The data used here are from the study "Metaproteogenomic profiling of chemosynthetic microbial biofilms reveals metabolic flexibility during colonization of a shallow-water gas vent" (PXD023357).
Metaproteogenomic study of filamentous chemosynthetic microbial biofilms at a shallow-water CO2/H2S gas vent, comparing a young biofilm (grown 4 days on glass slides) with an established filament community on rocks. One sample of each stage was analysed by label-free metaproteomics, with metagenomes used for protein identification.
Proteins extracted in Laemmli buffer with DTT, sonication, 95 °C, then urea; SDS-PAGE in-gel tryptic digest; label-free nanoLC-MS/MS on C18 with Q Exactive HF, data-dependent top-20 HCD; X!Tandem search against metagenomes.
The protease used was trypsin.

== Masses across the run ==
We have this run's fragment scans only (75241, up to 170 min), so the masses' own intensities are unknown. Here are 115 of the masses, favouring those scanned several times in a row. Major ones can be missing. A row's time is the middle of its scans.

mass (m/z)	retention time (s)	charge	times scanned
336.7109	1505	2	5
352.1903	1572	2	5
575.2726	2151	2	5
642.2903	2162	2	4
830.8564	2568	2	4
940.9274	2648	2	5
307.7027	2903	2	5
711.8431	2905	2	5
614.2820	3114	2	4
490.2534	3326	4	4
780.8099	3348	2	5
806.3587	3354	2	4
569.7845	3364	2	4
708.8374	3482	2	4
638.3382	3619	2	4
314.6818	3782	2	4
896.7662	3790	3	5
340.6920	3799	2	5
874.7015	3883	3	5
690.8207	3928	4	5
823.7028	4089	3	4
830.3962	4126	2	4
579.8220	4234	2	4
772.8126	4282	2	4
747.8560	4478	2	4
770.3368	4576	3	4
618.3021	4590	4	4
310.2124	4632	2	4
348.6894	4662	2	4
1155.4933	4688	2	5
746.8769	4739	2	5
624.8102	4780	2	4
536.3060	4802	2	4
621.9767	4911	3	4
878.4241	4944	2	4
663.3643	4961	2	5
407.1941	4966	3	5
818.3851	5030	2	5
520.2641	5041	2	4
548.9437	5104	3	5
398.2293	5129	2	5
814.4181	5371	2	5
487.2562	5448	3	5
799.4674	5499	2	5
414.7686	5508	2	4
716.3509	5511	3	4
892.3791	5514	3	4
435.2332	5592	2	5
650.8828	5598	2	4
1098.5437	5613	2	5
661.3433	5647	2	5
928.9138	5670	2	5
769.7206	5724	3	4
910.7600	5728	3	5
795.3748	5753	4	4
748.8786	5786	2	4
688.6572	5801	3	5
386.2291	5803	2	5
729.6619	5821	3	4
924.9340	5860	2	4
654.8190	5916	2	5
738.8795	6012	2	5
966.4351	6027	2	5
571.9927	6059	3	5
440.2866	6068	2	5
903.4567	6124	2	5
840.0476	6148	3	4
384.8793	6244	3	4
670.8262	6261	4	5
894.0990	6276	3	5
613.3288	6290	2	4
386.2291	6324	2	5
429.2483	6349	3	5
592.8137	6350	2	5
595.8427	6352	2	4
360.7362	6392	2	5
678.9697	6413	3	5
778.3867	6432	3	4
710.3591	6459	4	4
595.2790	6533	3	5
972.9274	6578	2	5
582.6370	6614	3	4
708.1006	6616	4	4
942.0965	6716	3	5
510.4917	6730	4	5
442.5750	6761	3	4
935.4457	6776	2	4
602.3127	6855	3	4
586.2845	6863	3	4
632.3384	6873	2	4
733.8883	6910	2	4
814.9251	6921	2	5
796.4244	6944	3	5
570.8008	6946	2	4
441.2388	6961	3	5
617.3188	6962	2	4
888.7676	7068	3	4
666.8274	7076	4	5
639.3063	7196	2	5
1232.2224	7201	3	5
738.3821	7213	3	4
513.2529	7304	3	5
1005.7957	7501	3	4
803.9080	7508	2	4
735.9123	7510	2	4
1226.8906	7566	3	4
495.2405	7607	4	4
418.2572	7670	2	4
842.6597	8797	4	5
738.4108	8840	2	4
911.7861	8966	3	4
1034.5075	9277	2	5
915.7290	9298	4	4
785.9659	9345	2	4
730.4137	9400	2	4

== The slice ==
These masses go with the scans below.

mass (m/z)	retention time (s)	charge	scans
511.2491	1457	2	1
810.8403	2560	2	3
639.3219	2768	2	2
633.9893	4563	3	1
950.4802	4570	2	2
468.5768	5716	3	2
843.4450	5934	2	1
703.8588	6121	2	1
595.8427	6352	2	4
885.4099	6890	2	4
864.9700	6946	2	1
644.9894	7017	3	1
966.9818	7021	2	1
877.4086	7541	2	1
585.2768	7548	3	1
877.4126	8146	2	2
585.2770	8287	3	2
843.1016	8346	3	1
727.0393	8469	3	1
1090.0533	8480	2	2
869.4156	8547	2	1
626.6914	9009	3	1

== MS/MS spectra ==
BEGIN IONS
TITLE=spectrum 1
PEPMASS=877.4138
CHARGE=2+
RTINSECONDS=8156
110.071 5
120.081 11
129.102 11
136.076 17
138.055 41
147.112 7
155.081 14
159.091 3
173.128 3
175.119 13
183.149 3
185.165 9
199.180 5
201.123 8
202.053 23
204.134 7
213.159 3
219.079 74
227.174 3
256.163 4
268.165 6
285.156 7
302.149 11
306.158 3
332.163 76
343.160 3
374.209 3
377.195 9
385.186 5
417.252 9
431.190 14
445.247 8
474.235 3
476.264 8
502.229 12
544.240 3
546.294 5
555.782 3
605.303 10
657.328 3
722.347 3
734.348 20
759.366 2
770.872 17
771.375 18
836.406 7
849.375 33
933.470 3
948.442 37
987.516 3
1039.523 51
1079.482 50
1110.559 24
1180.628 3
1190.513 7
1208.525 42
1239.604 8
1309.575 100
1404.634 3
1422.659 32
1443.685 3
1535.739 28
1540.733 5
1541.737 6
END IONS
Matches: {"AM(+15.99)LLTEMVDEEVAMR": "secure, 99%"}
Ion assignments:
- b2-CH4SO, 155.08
- y1, 175.12
- int(LL-CO), 199.18
- b2, 219.08
- int(LL), 227.17
- b3-CH4SO, 268.17
- y2, 306.16
- b3, 332.16
- int(M(+15.99)LL), 374.21
- y3, 377.20
- a4, 417.25
- b4, 445.25
- y4, 476.26
- b5, 546.29
- y5, 605.30
- b6-H2O, 657.33
- y6, 734.35
- y13-H2O++, 759.37
- y7, 849.38
- y8, 948.44
- y9, 1079.48
- y10-H2O, 1190.51
- y10, 1208.53
- y11, 1309.58
- y12-H2O, 1404.63
- y12, 1422.66
- y13, 1535.74

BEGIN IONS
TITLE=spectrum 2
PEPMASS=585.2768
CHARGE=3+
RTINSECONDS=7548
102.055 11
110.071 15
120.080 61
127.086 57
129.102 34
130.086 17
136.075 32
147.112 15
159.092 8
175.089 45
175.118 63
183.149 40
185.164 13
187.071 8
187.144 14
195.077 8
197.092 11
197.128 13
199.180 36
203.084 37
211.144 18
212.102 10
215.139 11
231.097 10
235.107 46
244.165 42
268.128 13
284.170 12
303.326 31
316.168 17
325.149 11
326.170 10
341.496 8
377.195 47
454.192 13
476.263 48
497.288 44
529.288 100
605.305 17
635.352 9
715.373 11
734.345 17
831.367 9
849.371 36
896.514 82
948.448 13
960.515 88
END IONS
Same neutral mass as scan 1, in a different charge state, but 10 min earlier. A modification may sit on another residue here, which would move the fragments between the two sites. Recurring here: that scan's y1, y3, y4, y5, y6, y7 and y8.
Matches: {"AMLLTEM(+15.99)VDEEVAMR": "secure, 99%"}
Ion assignments:
- immonium E, 102.06
- a2, 175.09
- y1, 175.12
- b2, 203.08
- b3, 316.17
- y3, 377.20
- y4, 476.26
- y5, 605.31
- y6, 734.35
- y7-H2O, 831.37
- y7, 849.37
- y8, 948.45

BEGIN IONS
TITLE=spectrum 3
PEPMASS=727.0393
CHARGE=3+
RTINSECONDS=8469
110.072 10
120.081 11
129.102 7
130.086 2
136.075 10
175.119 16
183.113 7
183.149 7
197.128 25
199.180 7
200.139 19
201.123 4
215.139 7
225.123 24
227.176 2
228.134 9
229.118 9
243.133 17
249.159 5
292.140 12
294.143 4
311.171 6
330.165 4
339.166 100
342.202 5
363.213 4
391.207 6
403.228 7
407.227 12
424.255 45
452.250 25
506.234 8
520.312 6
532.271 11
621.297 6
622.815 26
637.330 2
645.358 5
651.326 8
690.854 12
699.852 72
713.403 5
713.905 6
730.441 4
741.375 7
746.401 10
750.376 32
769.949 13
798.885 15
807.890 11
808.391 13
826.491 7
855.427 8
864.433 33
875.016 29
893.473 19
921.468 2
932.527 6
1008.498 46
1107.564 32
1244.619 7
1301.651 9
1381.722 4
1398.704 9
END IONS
Matches: {"(-17.03)-QINIIDTPGHVDFTIEVER": "probable, 90%", "(-17.03)-QINLIDTPGHVDFTIEVER": "outside chance, 10%"}
I/L variants: identical fragment masses.
Ion assignments for the leading candidate:
- immonium H, 110.07
- immonium F, 120.08
- y1, 175.12
- a2, 197.13
- int(II-CO), 199.18
- int(IN-CO), 200.14
- int(ID-CO), 201.12
- int(TI), 215.14
- b2, 225.12
- int(II), 227.18
- int(IN), 228.13
- int(ID), 229.12
- int(IE), 243.13
- int(PGH), 292.14
- a3, 311.17
- int(IDT), 330.17
- b3, 339.17
- int(IID), 342.20
- int(PGHV), 391.21
- y3, 403.23
- a4, 424.26
- b4, 452.25
- int(PGHVD), 506.23
- y4, 532.27
- y10++, 622.82
- y5, 645.36
- y11++, 651.33
- y12-H2O++, 690.85
- y12++, 699.85
- y13-H2O++, 741.38
- y6, 746.40
- y13++, 750.38
- y14-H2O++, 798.89
- y14++, 807.89
- y14++ M+1, 808.39
- y15-H2O++, 855.43
- y15++, 864.43
- y7, 893.47
- y8, 1008.50
- y9, 1107.56
- y10, 1244.62
- y11, 1301.65
- y12, 1398.70

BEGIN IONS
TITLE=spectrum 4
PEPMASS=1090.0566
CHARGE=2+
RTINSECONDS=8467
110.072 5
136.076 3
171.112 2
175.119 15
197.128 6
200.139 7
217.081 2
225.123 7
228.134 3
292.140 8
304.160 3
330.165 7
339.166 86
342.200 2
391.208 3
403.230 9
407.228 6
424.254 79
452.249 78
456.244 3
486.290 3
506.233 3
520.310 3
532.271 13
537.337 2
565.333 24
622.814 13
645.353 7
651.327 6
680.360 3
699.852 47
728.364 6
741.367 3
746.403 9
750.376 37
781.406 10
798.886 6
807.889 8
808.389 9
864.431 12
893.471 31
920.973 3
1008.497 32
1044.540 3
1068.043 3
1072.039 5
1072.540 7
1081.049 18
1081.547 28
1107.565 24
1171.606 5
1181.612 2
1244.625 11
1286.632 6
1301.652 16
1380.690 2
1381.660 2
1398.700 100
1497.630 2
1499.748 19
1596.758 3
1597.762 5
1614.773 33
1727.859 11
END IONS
The same neutral mass as scan 3, in a different charge state and at about the same time. Shared peaks include that scan's y10++, y11, y11++, y12, y12++, y13++, y14++ and y15++.
Matches: {"(-17.03)-QINIIDTPGHVDFTIEVER": "probable, 90%", "(-17.03)-QINLIDTPGHVDFTIEVER": "outside chance, 10%"}
I/L variants: identical fragment masses.
Ion assignments for the leading candidate:
- immonium H, 110.07
- y1, 175.12
- a2, 197.13
- int(IN-CO), 200.14
- int(DT), 217.08
- b2, 225.12
- int(IN), 228.13
- int(PGH), 292.14
- y2, 304.16
- int(IDT), 330.17
- b3, 339.17
- int(IID), 342.20
- int(PGHV), 391.21
- y3, 403.23
- a4, 424.25
- b4, 452.25
- int(NIID), 456.24
- int(PGHVD), 506.23
- y4, 532.27
- a5, 537.34
- b5, 565.33
- y10++, 622.81
- y5, 645.35
- y11++, 651.33
- b6, 680.36
- y12++, 699.85
- y13-H2O++, 741.37
- y6, 746.40
- y13++, 750.38
- b7, 781.41
- y14-H2O++, 798.89
- y14++, 807.89
- y14++ M+1, 808.39
- y15++, 864.43
- y7, 893.47
- y16++, 920.97
- y8, 1008.50
- a10, 1044.54
- b10, 1072.54
- precursor-H2O++, 1081.05
- precursor-NH3++, 1081.55
- y9, 1107.57
- b11, 1171.61
- y10, 1244.63
- b12, 1286.63
- y11, 1301.65
- y12-H2O, 1380.69
- y12-NH3, 1381.66
- y12, 1398.70
- y13, 1499.75
- y14-H2O, 1596.76
- y14-H2O M+1, 1597.76
- y14, 1614.77
- y15, 1727.86

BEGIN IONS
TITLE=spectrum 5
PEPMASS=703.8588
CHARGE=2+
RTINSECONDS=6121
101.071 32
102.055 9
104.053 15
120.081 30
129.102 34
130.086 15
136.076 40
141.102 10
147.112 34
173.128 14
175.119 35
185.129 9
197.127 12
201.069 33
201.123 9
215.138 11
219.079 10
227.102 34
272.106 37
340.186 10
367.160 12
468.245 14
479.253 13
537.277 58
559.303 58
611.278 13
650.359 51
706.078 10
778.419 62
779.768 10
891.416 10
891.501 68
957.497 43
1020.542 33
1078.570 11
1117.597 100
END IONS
Matches: {"MSAPELQIYQAR": "secure, 99%"}
Ion assignments:
- immonium Q, 101.07
- immonium E, 102.06
- immonium M, 104.05
- immonium Y, 136.08
- y1, 175.12
- b2-H2O, 201.07
- b2, 219.08
- int(PE), 227.10
- b3-H2O, 272.11
- int(PEL), 340.19
- int(PELQ), 468.25
- y4, 537.28
- y9++, 559.30
- b6-H2O, 611.28
- y5, 650.36
- y6, 778.42
- y7, 891.50
- y8, 1020.54
- y9, 1117.60

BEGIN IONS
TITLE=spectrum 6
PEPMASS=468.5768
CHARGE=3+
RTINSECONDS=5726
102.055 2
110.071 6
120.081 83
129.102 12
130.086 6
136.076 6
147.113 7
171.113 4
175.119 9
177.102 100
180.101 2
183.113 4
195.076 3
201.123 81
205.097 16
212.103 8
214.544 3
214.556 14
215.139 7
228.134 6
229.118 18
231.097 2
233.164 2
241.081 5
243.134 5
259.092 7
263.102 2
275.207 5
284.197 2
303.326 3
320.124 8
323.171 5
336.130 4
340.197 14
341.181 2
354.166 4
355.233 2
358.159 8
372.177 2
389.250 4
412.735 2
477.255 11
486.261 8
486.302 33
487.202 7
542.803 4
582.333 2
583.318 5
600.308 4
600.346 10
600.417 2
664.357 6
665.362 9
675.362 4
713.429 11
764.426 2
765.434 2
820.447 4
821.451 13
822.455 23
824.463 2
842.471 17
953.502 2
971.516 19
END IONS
Matches: {"GFDIEELNPNKK": "secure, 99%"}
Ion assignments:
- immonium E, 102.06
- immonium F, 120.08
- y1-H2O, 129.10
- y1-NH3, 130.09
- y1, 147.11
- a2, 177.10
- int(DI-CO), 201.12
- b2, 205.10
- int(NP), 212.10
- int(IE-CO), 215.14
- int(LN), 228.13
- int(DI), 229.12
- int(EE-CO), 231.10
- int(EE-H2O), 241.08
- int(IE), 243.13
- int(EE), 259.09
- int(FD), 263.10
- y2, 275.21
- b3, 320.12
- int(PNK), 340.20
- int(IEE-H2O), 354.17
- int(DIE), 358.16
- int(IEE), 372.18
- y3, 389.25
- y7-H2O++, 412.74
- y8-H2O++, 477.26
- y8++, 486.26
- y4, 486.30
- int(DIEE), 487.20
- y9++, 542.80
- y5-NH3, 583.32
- y5, 600.35
- y6, 713.43
- y7-H2O, 824.46
- y7, 842.47
- y8-H2O, 953.50
- y8, 971.52

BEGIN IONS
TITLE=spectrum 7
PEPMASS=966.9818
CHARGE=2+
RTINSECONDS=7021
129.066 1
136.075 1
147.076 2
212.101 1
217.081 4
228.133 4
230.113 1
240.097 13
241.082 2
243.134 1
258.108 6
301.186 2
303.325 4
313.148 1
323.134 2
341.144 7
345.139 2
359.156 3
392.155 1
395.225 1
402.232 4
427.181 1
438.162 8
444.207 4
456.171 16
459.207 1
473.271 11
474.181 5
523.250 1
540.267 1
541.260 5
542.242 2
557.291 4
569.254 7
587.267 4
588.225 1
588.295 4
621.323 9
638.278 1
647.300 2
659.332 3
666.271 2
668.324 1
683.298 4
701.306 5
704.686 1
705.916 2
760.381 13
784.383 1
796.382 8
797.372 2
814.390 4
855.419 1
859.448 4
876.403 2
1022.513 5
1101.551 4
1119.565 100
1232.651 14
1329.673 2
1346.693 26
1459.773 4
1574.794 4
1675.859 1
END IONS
Matches: {"EQTDINLPYVTADATGPK": "secure, 99%"}
Ion assignments:
- immonium Y, 136.08
- int(TD), 217.08
- int(IN), 228.13
- a2, 230.11
- b2-H2O, 240.10
- b2-NH3, 241.08
- b2, 258.11
- y3, 301.19
- b3-H2O, 341.14
- int(QTD), 345.14
- b3, 359.16
- y4, 402.23
- int(TDIN), 444.21
- b4-H2O, 456.17
- y5, 473.27
- b4, 474.18
- b5-H2O, 569.25
- b5, 587.27
- y6, 588.30
- int(PYVTAD), 647.30
- y7, 659.33
- b6-H2O, 683.30
- b6, 701.31
- y8, 760.38
- b7-H2O, 796.38
- b7-NH3, 797.37
- b7, 814.39
- y9, 859.45
- y10, 1022.51
- y11-H2O, 1101.55
- y11, 1119.57
- y12, 1232.65
- y13-NH3, 1329.67
- y13, 1346.69
- y14, 1459.77
- y15, 1574.79
- y16, 1675.86

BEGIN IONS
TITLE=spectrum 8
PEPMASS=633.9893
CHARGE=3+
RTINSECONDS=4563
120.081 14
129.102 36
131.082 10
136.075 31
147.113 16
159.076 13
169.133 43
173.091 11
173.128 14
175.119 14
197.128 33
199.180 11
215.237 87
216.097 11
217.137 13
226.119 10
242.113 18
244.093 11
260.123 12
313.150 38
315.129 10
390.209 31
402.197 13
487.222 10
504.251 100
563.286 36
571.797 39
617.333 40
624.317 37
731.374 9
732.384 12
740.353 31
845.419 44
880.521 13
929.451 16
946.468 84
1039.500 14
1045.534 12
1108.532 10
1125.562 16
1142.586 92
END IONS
Matches: {"SATAAGEGLPVTNNINTGGR": "secure, 99%"}
Ion assignments:
- a2, 131.08
- b2, 159.08
- int(PV-CO), 169.13
- int(AT), 173.09
- y1, 175.12
- int(PV), 197.13
- int(TN), 216.10
- b3-H2O, 242.11
- int(GEG), 244.09
- b3, 260.12
- b4-H2O, 313.15
- int(AGEG), 315.13
- y4, 390.21
- b5, 402.20
- y5-NH3, 487.22
- y5, 504.25
- y11-NH3++, 563.29
- y11++, 571.80
- y6, 617.33
- y7, 731.37
- b9-H2O, 740.35
- y8, 845.42
- y9, 946.47
- y10, 1045.53
- y11-NH3, 1125.56
- y11, 1142.59

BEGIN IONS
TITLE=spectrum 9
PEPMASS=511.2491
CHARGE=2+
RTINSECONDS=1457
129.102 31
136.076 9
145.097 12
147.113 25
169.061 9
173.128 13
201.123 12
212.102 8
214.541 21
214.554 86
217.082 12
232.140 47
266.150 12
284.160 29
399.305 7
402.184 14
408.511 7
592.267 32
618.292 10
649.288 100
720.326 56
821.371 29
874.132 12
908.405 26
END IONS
Matches: {"LSTAGGTSDGR": "secure, 99%"}
Ion assignments:
- a2, 173.13
- b2, 201.12
- y2, 232.14
- b3-H2O, 284.16
- y9-H2O++, 402.18
- y6, 592.27
- y7, 649.29
- y8, 720.33
- y9, 821.37
- y10, 908.41

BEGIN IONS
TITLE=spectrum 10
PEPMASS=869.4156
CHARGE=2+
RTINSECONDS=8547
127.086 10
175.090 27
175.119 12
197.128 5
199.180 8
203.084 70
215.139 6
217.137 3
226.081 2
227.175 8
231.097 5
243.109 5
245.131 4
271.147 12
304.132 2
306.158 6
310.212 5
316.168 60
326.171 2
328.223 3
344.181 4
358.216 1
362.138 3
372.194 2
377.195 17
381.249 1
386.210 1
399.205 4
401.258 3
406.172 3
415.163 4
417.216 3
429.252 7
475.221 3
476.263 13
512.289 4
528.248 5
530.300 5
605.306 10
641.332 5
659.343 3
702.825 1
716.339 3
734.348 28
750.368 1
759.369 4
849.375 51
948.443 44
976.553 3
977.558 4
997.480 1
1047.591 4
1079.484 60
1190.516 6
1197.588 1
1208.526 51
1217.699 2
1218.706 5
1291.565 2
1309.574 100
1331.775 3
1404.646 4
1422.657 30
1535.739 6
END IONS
Relative to scan 2, this peptide measures about 15.99 Da lighter. Shared peaks include scan 2's b3, y1, y3, y4, y5, y6, y7 and y8.
Matches: {"AMLLTEMVDEEVAMR": "secure, 99%"}
Ion assignments:
- a2, 175.09
- y1, 175.12
- int(LT-H2O), 197.13
- int(LL-CO), 199.18
- b2, 203.08
- int(LT), 215.14
- int(ML-CO), 217.14
- int(LL), 227.18
- int(TE), 231.10
- int(ML), 245.13
- y2, 306.16
- int(LLT-H2O), 310.21
- b3, 316.17
- int(LTE-H2O), 326.17
- int(LLT), 328.22
- int(LTE), 344.18
- int(MLL), 358.22
- int(TEM), 362.14
- y3, 377.20
- a4, 401.26
- b4, 429.25
- int(LTEM), 475.22
- y4, 476.26
- b5-H2O, 512.29
- b5, 530.30
- y5, 605.31
- b6-H2O, 641.33
- b6, 659.34
- y12-H2O++, 702.83
- y6-H2O, 716.34
- y6, 734.35
- y13-H2O++, 759.37
- y7, 849.38
- y8, 948.44
- y9, 1079.48
- y10-H2O, 1190.52
- y10, 1208.53
- y11-H2O, 1291.57
- y11, 1309.57
- y12-H2O, 1404.65
- y12, 1422.66
- y13, 1535.74

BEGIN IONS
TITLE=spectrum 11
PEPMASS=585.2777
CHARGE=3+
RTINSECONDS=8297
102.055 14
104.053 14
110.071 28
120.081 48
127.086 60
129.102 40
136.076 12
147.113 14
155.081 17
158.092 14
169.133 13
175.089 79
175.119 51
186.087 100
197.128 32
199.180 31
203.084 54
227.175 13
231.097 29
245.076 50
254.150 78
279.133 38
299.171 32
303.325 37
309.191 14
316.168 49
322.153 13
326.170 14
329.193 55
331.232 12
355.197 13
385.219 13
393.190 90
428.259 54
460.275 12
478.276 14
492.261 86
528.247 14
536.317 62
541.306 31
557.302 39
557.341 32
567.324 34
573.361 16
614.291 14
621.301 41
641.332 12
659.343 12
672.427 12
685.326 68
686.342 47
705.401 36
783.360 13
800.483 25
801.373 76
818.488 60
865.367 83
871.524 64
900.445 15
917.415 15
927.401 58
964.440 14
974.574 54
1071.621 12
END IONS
Same precursor as scan 2, but 12 min later. A modification may sit on another residue here, which would move the fragments between the two sites. The peaks in common include that scan's b2, b3 and y1.
Matches: {"AMLLTEMVDEEVAM(+15.99)R": "secure, 99%"}
Ion assignments:
- immonium E, 102.06
- immonium M, 104.05
- y1-NH3, 158.09
- a2, 175.09
- y1, 175.12
- b2, 203.08
- b3, 316.17
- y2, 322.15
- y3-CH4SO, 329.19
- y3, 393.19
- y4-CH4SO, 428.26
- y4, 492.26
- y5-CH4SO, 557.30
- y5, 621.30
- b6-H2O, 641.33
- b6, 659.34
- y6-CH4SO, 686.34
- y7-CH4SO, 801.37
- y7, 865.37
- y8-CH4SO, 900.45
- y8, 964.44

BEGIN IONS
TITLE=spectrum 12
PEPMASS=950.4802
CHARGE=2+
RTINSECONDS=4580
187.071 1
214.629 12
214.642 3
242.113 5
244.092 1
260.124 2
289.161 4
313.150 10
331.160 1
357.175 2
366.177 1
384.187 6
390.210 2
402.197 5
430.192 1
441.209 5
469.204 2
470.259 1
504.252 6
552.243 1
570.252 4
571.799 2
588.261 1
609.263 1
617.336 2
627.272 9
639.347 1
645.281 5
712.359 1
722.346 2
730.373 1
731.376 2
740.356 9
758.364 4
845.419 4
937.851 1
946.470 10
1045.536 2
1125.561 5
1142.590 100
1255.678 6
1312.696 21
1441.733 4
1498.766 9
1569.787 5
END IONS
The same neutral mass as scan 8, at another charge and at about the same time. Recurring here: scan 8's y5, y6, y7, y8, y9, y10, y11 and y11++.
Matches: {"SATAAGEGLPVTNNINTGGR": "secure, 99%"}
Ion assignments:
- int(GE), 187.07
- b3-H2O, 242.11
- int(GEG), 244.09
- b3, 260.12
- y3, 289.16
- b4-H2O, 313.15
- b4, 331.16
- int(GEGL), 357.18
- b5-H2O, 384.19
- y4, 390.21
- b5, 402.20
- b6-H2O, 441.21
- y5, 504.25
- b7-H2O, 570.25
- y11++, 571.80
- b7, 588.26
- y6, 617.34
- b8-H2O, 627.27
- int(PVTNNI), 639.35
- b8, 645.28
- a9, 730.37
- y7, 731.38
- b9-H2O, 740.36
- b9, 758.36
- y8, 845.42
- y9, 946.47
- y10, 1045.54
- y11-NH3, 1125.56
- y11, 1142.59
- y12, 1255.68
- y13, 1312.70
- y14, 1441.73
- y15, 1498.77
- y16, 1569.79

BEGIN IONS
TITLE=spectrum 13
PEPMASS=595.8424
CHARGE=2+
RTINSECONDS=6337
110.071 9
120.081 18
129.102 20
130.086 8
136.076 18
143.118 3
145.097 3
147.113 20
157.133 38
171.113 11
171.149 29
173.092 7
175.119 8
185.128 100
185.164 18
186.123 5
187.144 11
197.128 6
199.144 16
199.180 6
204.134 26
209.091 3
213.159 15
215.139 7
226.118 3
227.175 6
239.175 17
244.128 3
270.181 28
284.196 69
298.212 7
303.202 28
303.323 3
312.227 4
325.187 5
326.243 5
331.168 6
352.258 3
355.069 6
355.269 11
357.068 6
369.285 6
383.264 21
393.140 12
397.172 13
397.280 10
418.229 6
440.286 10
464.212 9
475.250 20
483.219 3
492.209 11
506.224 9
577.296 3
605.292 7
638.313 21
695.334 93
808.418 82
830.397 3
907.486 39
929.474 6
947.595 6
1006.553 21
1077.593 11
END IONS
Matches: {"IAVVLGYGDVGK": "secure, 99%"}
Ion assignments:
- y1-H2O, 129.10
- y1-NH3, 130.09
- immonium Y, 136.08
- int(AV-CO), 143.12
- y1, 147.11
- a2, 157.13
- int(AV), 171.11
- int(VV-CO), 171.15
- b2, 185.13
- int(VL-CO), 185.16
- y2-H2O, 186.12
- int(VV), 199.14
- y2, 204.13
- int(VL), 213.16
- int(AVV), 270.18
- b3, 284.20
- y3, 303.20
- int(VVL), 312.23
- a4, 355.27
- b4, 383.26
- int(GYGD), 393.14
- y4, 418.23
- y5, 475.25
- y6, 638.31
- y7, 695.33
- y8, 808.42
- y9, 907.49
- y10, 1006.55
- y11, 1077.59

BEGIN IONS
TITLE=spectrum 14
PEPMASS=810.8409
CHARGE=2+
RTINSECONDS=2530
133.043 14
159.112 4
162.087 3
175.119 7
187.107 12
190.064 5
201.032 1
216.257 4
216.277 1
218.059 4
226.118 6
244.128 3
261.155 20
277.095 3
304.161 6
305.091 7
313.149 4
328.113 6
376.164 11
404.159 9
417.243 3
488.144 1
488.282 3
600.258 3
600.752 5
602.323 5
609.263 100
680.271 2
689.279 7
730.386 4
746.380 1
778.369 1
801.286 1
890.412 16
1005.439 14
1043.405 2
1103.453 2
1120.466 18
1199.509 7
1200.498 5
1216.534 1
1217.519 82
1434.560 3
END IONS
Matches: {"VSGC(+57.02)PN(+0.98)DC(+57.02)QNAIER": "secure, 99%"}
Ion assignments:
- immonium C(cam), 133.04
- a2, 159.11
- y1, 175.12
- b2, 187.11
- int(GC(+57.02)-CO), 190.06
- int(GC(+57.02)), 218.06
- b3-H2O, 226.12
- b3, 244.13
- y2, 304.16
- int(SGC(+57.02)), 305.09
- int(PN(+0.98)D), 328.11
- a4, 376.16
- b4, 404.16
- y3, 417.24
- int(C(+57.02)PN(+0.98)D), 488.14
- y4, 488.28
- y10-H2O++, 600.26
- y10-NH3++, 600.75
- y5, 602.32
- y10++, 609.26
- y11-H2O++, 680.27
- y11++, 689.28
- y6, 730.39
- y7, 890.41
- y8, 1005.44
- y9, 1120.47
- y10-H2O, 1199.51
- y10-NH3, 1200.50
- y10, 1217.52
- y12, 1434.56

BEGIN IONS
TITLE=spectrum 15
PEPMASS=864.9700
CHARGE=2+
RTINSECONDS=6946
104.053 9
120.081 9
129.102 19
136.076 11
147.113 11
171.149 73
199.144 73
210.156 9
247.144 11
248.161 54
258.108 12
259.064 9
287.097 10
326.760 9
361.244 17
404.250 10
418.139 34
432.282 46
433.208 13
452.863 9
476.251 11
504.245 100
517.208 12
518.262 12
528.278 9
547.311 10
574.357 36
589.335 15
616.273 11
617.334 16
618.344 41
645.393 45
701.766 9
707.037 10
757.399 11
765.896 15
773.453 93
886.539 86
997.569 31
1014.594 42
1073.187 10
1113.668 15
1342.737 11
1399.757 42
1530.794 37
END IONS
Matches: {"VVMGGGDVQLGAAGLGVTK": "secure, 99%"}
Ion assignments:
- immonium M, 104.05
- y1-H2O, 129.10
- y1, 147.11
- a2, 171.15
- b2, 199.14
- y2, 248.16
- int(GGGD), 287.10
- y4, 404.25
- y6, 574.36
- b7, 616.27
- y7, 645.39
- y17++, 765.90
- y9, 773.45
- y10, 886.54
- y11-NH3, 997.57
- y11, 1014.59
- y12, 1113.67
- y15, 1342.74
- y16, 1399.76
- y17, 1530.79

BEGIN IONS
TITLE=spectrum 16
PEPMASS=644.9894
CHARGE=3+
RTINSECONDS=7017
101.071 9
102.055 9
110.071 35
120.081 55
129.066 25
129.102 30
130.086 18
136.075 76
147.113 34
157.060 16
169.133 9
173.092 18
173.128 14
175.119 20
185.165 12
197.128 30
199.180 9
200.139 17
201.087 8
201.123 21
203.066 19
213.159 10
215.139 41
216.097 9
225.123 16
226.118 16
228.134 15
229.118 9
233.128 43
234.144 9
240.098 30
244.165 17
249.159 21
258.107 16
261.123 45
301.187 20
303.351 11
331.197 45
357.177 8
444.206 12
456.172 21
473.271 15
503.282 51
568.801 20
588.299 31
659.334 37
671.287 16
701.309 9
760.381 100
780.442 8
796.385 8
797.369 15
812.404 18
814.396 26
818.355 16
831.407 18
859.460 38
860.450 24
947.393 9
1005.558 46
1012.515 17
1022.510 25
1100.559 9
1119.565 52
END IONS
The same neutral mass as scan 7, in a different charge state and at about the same time. Shared peaks include that scan's b7, y3, y5, y6, y7, y8, y10 and y11.
Matches: {"EQTDINLPYVTADATGPK": "secure, 99%"}
Ion assignments:
- immonium Q, 101.07
- a1, 102.06
- y1-H2O, 129.10
- y1-NH3, 130.09
- immonium Y, 136.08
- y1, 147.11
- int(TA), 173.09
- int(VT-CO), 173.13
- int(VT), 201.12
- y5-H2O++, 228.13
- int(DI), 229.12
- int(PY-CO), 233.13
- b2-H2O, 240.10
- y2, 244.17
- b2, 258.11
- int(PY), 261.12
- y3, 301.19
- int(TDIN), 444.21
- b4-H2O, 456.17
- y5, 473.27
- y6, 588.30
- y7, 659.33
- b6, 701.31
- y8, 760.38
- b7-H2O, 796.39
- b7-NH3, 797.37
- b7, 814.40
- y10, 1022.51
- y11, 1119.57

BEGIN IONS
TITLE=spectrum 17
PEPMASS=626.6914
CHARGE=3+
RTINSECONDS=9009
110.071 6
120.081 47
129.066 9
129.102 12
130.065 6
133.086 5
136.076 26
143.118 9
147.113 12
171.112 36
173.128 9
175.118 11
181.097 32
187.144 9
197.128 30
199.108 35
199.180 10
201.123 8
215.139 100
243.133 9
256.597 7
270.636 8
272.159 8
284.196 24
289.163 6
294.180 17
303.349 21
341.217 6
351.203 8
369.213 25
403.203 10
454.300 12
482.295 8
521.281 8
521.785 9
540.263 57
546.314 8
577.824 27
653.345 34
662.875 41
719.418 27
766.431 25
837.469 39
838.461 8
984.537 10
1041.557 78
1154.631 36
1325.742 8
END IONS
Matches: {"DIPTIAILGFALLHNNR": "secure, 99%"}
Ion assignments:
- immonium H, 110.07
- immonium F, 120.08
- int(LG-CO), 143.12
- int(LG), 171.11
- y1, 175.12
- int(PT-H2O), 181.10
- int(TI-CO), 187.14
- int(TI-H2O), 197.13
- int(PT), 199.11
- a2, 201.12
- int(TI), 215.14
- y4++, 270.64
- int(ILG), 284.20
- y2, 289.16
- y3, 403.20
- y9++, 521.28
- y9++ M+1, 521.79
- y4, 540.26
- y10++, 577.82
- y5, 653.35
- y6, 766.43
- y7, 837.47
- y8, 984.54
- y9, 1041.56
- y10, 1154.63

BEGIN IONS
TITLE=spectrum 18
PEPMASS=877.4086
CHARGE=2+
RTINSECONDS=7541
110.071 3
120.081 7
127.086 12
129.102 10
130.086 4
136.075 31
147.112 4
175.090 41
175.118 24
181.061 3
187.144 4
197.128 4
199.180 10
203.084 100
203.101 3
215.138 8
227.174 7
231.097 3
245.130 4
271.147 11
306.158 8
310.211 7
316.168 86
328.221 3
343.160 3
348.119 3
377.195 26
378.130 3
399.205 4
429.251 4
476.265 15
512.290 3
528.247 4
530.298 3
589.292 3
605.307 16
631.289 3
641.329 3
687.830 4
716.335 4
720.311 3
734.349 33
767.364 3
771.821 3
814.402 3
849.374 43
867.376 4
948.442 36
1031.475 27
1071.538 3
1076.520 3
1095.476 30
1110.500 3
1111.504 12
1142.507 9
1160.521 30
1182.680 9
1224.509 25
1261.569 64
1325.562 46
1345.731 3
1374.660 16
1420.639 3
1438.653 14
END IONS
Same neutral mass as scan 2, in a different charge state and at about the same time. Shared peaks include scan 2's b3, y1, y3, y4, y5, y6, y7 and y8.
Matches: {"AMLLTEM(+15.99)VDEEVAMR": "secure, 99%"}
Ion assignments:
- a2, 175.09
- y1, 175.12
- int(LT-CO), 187.14
- int(LT-H2O), 197.13
- int(LL-CO), 199.18
- b2, 203.08
- int(TE-CO), 203.10
- int(LT), 215.14
- int(LL), 227.17
- int(TE), 231.10
- int(ML), 245.13
- y2, 306.16
- int(LLT-H2O), 310.21
- b3, 316.17
- int(LLT), 328.22
- y3, 377.20
- int(TEM(+15.99)), 378.13
- b4, 429.25
- y4, 476.27
- b5-H2O, 512.29
- b5, 530.30
- y5, 605.31
- b6-H2O, 641.33
- y6-H2O, 716.34
- y6, 734.35
- y13-H2O++, 767.36
- y7, 849.37
- y8, 948.44
- y9-CH4SO, 1031.48
- y9, 1095.48
- y10-CH4SO, 1160.52
- y10, 1224.51
- y11-CH4SO, 1261.57
- y11, 1325.56
- y12-CH4SO, 1374.66
- y12-H2O, 1420.64
- y12, 1438.65

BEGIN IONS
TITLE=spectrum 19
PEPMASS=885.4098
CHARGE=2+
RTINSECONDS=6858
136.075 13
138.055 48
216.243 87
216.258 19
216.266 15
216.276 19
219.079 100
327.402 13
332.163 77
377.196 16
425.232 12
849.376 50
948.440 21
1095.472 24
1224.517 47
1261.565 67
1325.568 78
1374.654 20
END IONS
Compared with scan 1, the neutral mass is about 15.99 Da heavier. The peaks in common include that scan's b2, b3, y3, y7 and y8. Shifted by that mass: that scan's y9 to 1095.47, y10 to 1224.52, y11 to 1325.57.
Matches: {"AM(+15.99)LLTEM(+15.99)VDEEVAMR": "secure, 99%"}
Ion assignments:
- b2, 219.08
- b3, 332.16
- y3, 377.20
- y7, 849.38
- y8, 948.44
- y9, 1095.47
- y10, 1224.52
- y11-CH4SO, 1261.57
- y11, 1325.57
- y12-CH4SO, 1374.65

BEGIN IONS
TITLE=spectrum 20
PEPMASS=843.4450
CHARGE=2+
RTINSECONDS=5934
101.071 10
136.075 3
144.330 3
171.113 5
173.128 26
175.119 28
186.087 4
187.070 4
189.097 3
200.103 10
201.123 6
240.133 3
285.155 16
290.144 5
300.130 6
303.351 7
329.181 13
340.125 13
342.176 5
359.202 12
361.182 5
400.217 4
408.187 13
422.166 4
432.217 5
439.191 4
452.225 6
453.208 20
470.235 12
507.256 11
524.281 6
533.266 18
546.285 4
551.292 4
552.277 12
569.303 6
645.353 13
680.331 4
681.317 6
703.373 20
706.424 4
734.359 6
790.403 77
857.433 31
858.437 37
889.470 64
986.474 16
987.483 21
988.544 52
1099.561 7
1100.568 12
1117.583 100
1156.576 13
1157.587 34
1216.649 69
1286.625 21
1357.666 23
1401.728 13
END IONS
Matches: none found

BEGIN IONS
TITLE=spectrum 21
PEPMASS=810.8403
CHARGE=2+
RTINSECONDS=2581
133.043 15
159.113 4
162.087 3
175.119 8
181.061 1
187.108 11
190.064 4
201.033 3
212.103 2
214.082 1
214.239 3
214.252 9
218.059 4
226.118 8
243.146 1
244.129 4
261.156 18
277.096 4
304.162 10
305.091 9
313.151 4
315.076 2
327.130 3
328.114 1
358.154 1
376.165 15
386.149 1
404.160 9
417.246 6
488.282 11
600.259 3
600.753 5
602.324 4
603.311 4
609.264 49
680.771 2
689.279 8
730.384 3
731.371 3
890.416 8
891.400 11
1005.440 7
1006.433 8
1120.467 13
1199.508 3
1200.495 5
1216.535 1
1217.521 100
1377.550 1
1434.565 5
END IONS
The same precursor as scan 14. Recurring here: scan 14's y6, y7, y8, y9, y10, y10++, y11++ and y12.
Matches: {"VSGC(+57.02)PN(+0.98)DC(+57.02)QNAIER": "favoured, 65%", "VSGC(+57.02)PNDC(+57.02)QN(+0.98)AIER": "outside chance, 20%", "VSGC(+57.02)PNDC(+57.02)Q(+0.98)NAIER": "outside chance, 10%"}
Same sequence; the site is what is uncertain.
Ion assignments for the leading candidate:
- immonium C(cam), 133.04
- a2, 159.11
- y1, 175.12
- b2, 187.11
- int(GC(+57.02)-CO), 190.06
- int(GC(+57.02)), 218.06
- b3-H2O, 226.12
- b3, 244.13
- y2, 304.16
- int(SGC(+57.02)), 305.09
- int(PN(+0.98)D), 328.11
- a4, 376.17
- b4-H2O, 386.15
- b4, 404.16
- y3, 417.25
- y4, 488.28
- y10-H2O++, 600.26
- y10-NH3++, 600.75
- y5, 602.32
- y10++, 609.26
- y11-NH3++, 680.77
- y11++, 689.28
- y6, 730.38
- y7, 890.42
- y8, 1005.44
- y9, 1120.47
- y10-H2O, 1199.51
- y10-NH3, 1200.50
- y10, 1217.52
- y11, 1377.55
- y12, 1434.57

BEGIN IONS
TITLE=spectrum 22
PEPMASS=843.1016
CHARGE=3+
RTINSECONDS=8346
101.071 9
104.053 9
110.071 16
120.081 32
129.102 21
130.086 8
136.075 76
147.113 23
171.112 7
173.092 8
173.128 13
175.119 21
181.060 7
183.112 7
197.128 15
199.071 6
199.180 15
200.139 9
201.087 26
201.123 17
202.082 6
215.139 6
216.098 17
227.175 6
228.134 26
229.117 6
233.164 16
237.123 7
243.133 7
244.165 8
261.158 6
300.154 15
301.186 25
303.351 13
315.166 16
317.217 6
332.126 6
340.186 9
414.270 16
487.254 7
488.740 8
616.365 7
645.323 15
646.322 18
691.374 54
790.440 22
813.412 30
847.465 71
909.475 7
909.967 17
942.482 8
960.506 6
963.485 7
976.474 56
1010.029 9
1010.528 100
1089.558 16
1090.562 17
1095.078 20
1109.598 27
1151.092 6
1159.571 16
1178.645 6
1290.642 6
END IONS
Matches: {"FPIESAPAYLNSQVYGVGGYLGPK": "uncertain, 50%", "FPIESAPAYINSQVYGVGGYLGPK": "uncertain, 50%"}
I/L variants: identical fragment masses.
Ion assignments for the leading candidate:
- immonium Q, 101.07
- immonium F, 120.08
- y1-H2O, 129.10
- y1-NH3, 130.09
- immonium Y, 136.08
- y1, 147.11
- int(LG), 171.11
- int(LN-CO), 200.14
- int(NS), 202.08
- int(IE-CO), 215.14
- int(SQ), 216.10
- int(LN), 228.13
- int(IE), 243.13
- y2, 244.17
- y3, 301.19
- int(LNS), 315.17
- int(PIE), 340.19
- y4, 414.27
- b4, 487.25
- b6, 645.32
- int(PAYLNS), 646.32
- y7, 691.37
- y8, 790.44
- b8, 813.41
- y9, 847.47
- b9, 976.47
- y10, 1010.53
- b10, 1089.56
- b10 M+1, 1090.56
- y11, 1109.60
- b12, 1290.64

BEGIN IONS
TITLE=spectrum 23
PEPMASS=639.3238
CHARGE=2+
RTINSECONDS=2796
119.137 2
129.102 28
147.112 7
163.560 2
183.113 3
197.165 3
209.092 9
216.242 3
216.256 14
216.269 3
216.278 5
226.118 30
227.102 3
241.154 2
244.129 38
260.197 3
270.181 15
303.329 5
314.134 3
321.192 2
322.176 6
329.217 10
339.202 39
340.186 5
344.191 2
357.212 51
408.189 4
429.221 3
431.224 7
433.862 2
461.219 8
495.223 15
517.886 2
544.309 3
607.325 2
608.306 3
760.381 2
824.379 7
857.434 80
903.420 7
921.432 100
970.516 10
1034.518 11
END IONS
Matches: unassigned

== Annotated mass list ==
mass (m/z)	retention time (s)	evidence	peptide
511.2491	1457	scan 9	LSTAGGTSDGR
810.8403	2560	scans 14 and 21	VSGC(+57.02)PN(+0.98)DC(+57.02)QNAIER
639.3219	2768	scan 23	not assigned
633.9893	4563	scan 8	SATAAGEGLPVTNNINTGGR
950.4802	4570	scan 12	SATAAGEGLPVTNNINTGGR
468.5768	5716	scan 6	GFDIEELNPNKK
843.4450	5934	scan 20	not assigned
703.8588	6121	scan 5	MSAPELQIYQAR
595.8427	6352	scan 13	IAVVLGYGDVGK
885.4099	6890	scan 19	AM(+15.99)LLTEM(+15.99)VDEEVAMR
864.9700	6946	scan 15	VVMGGGDVQLGAAGLGVTK
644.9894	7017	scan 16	EQTDINLPYVTADATGPK
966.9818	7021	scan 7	EQTDINLPYVTADATGPK
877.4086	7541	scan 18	AMLLTEM(+15.99)VDEEVAMR
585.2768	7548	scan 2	AMLLTEM(+15.99)VDEEVAMR
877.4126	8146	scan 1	AM(+15.99)LLTEMVDEEVAMR
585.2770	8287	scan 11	AMLLTEMVDEEVAM(+15.99)R
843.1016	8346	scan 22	FPIESAPAYLNSQVYGVGGYLGPK (I or L uncertain)
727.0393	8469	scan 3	(-17.03)-QINIIDTPGHVDFTIEVER
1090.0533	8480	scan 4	(-17.03)-QINIIDTPGHVDFTIEVER
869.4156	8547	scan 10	AMLLTEMVDEEVAMR
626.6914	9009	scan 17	DIPTIAILGFALLHNNR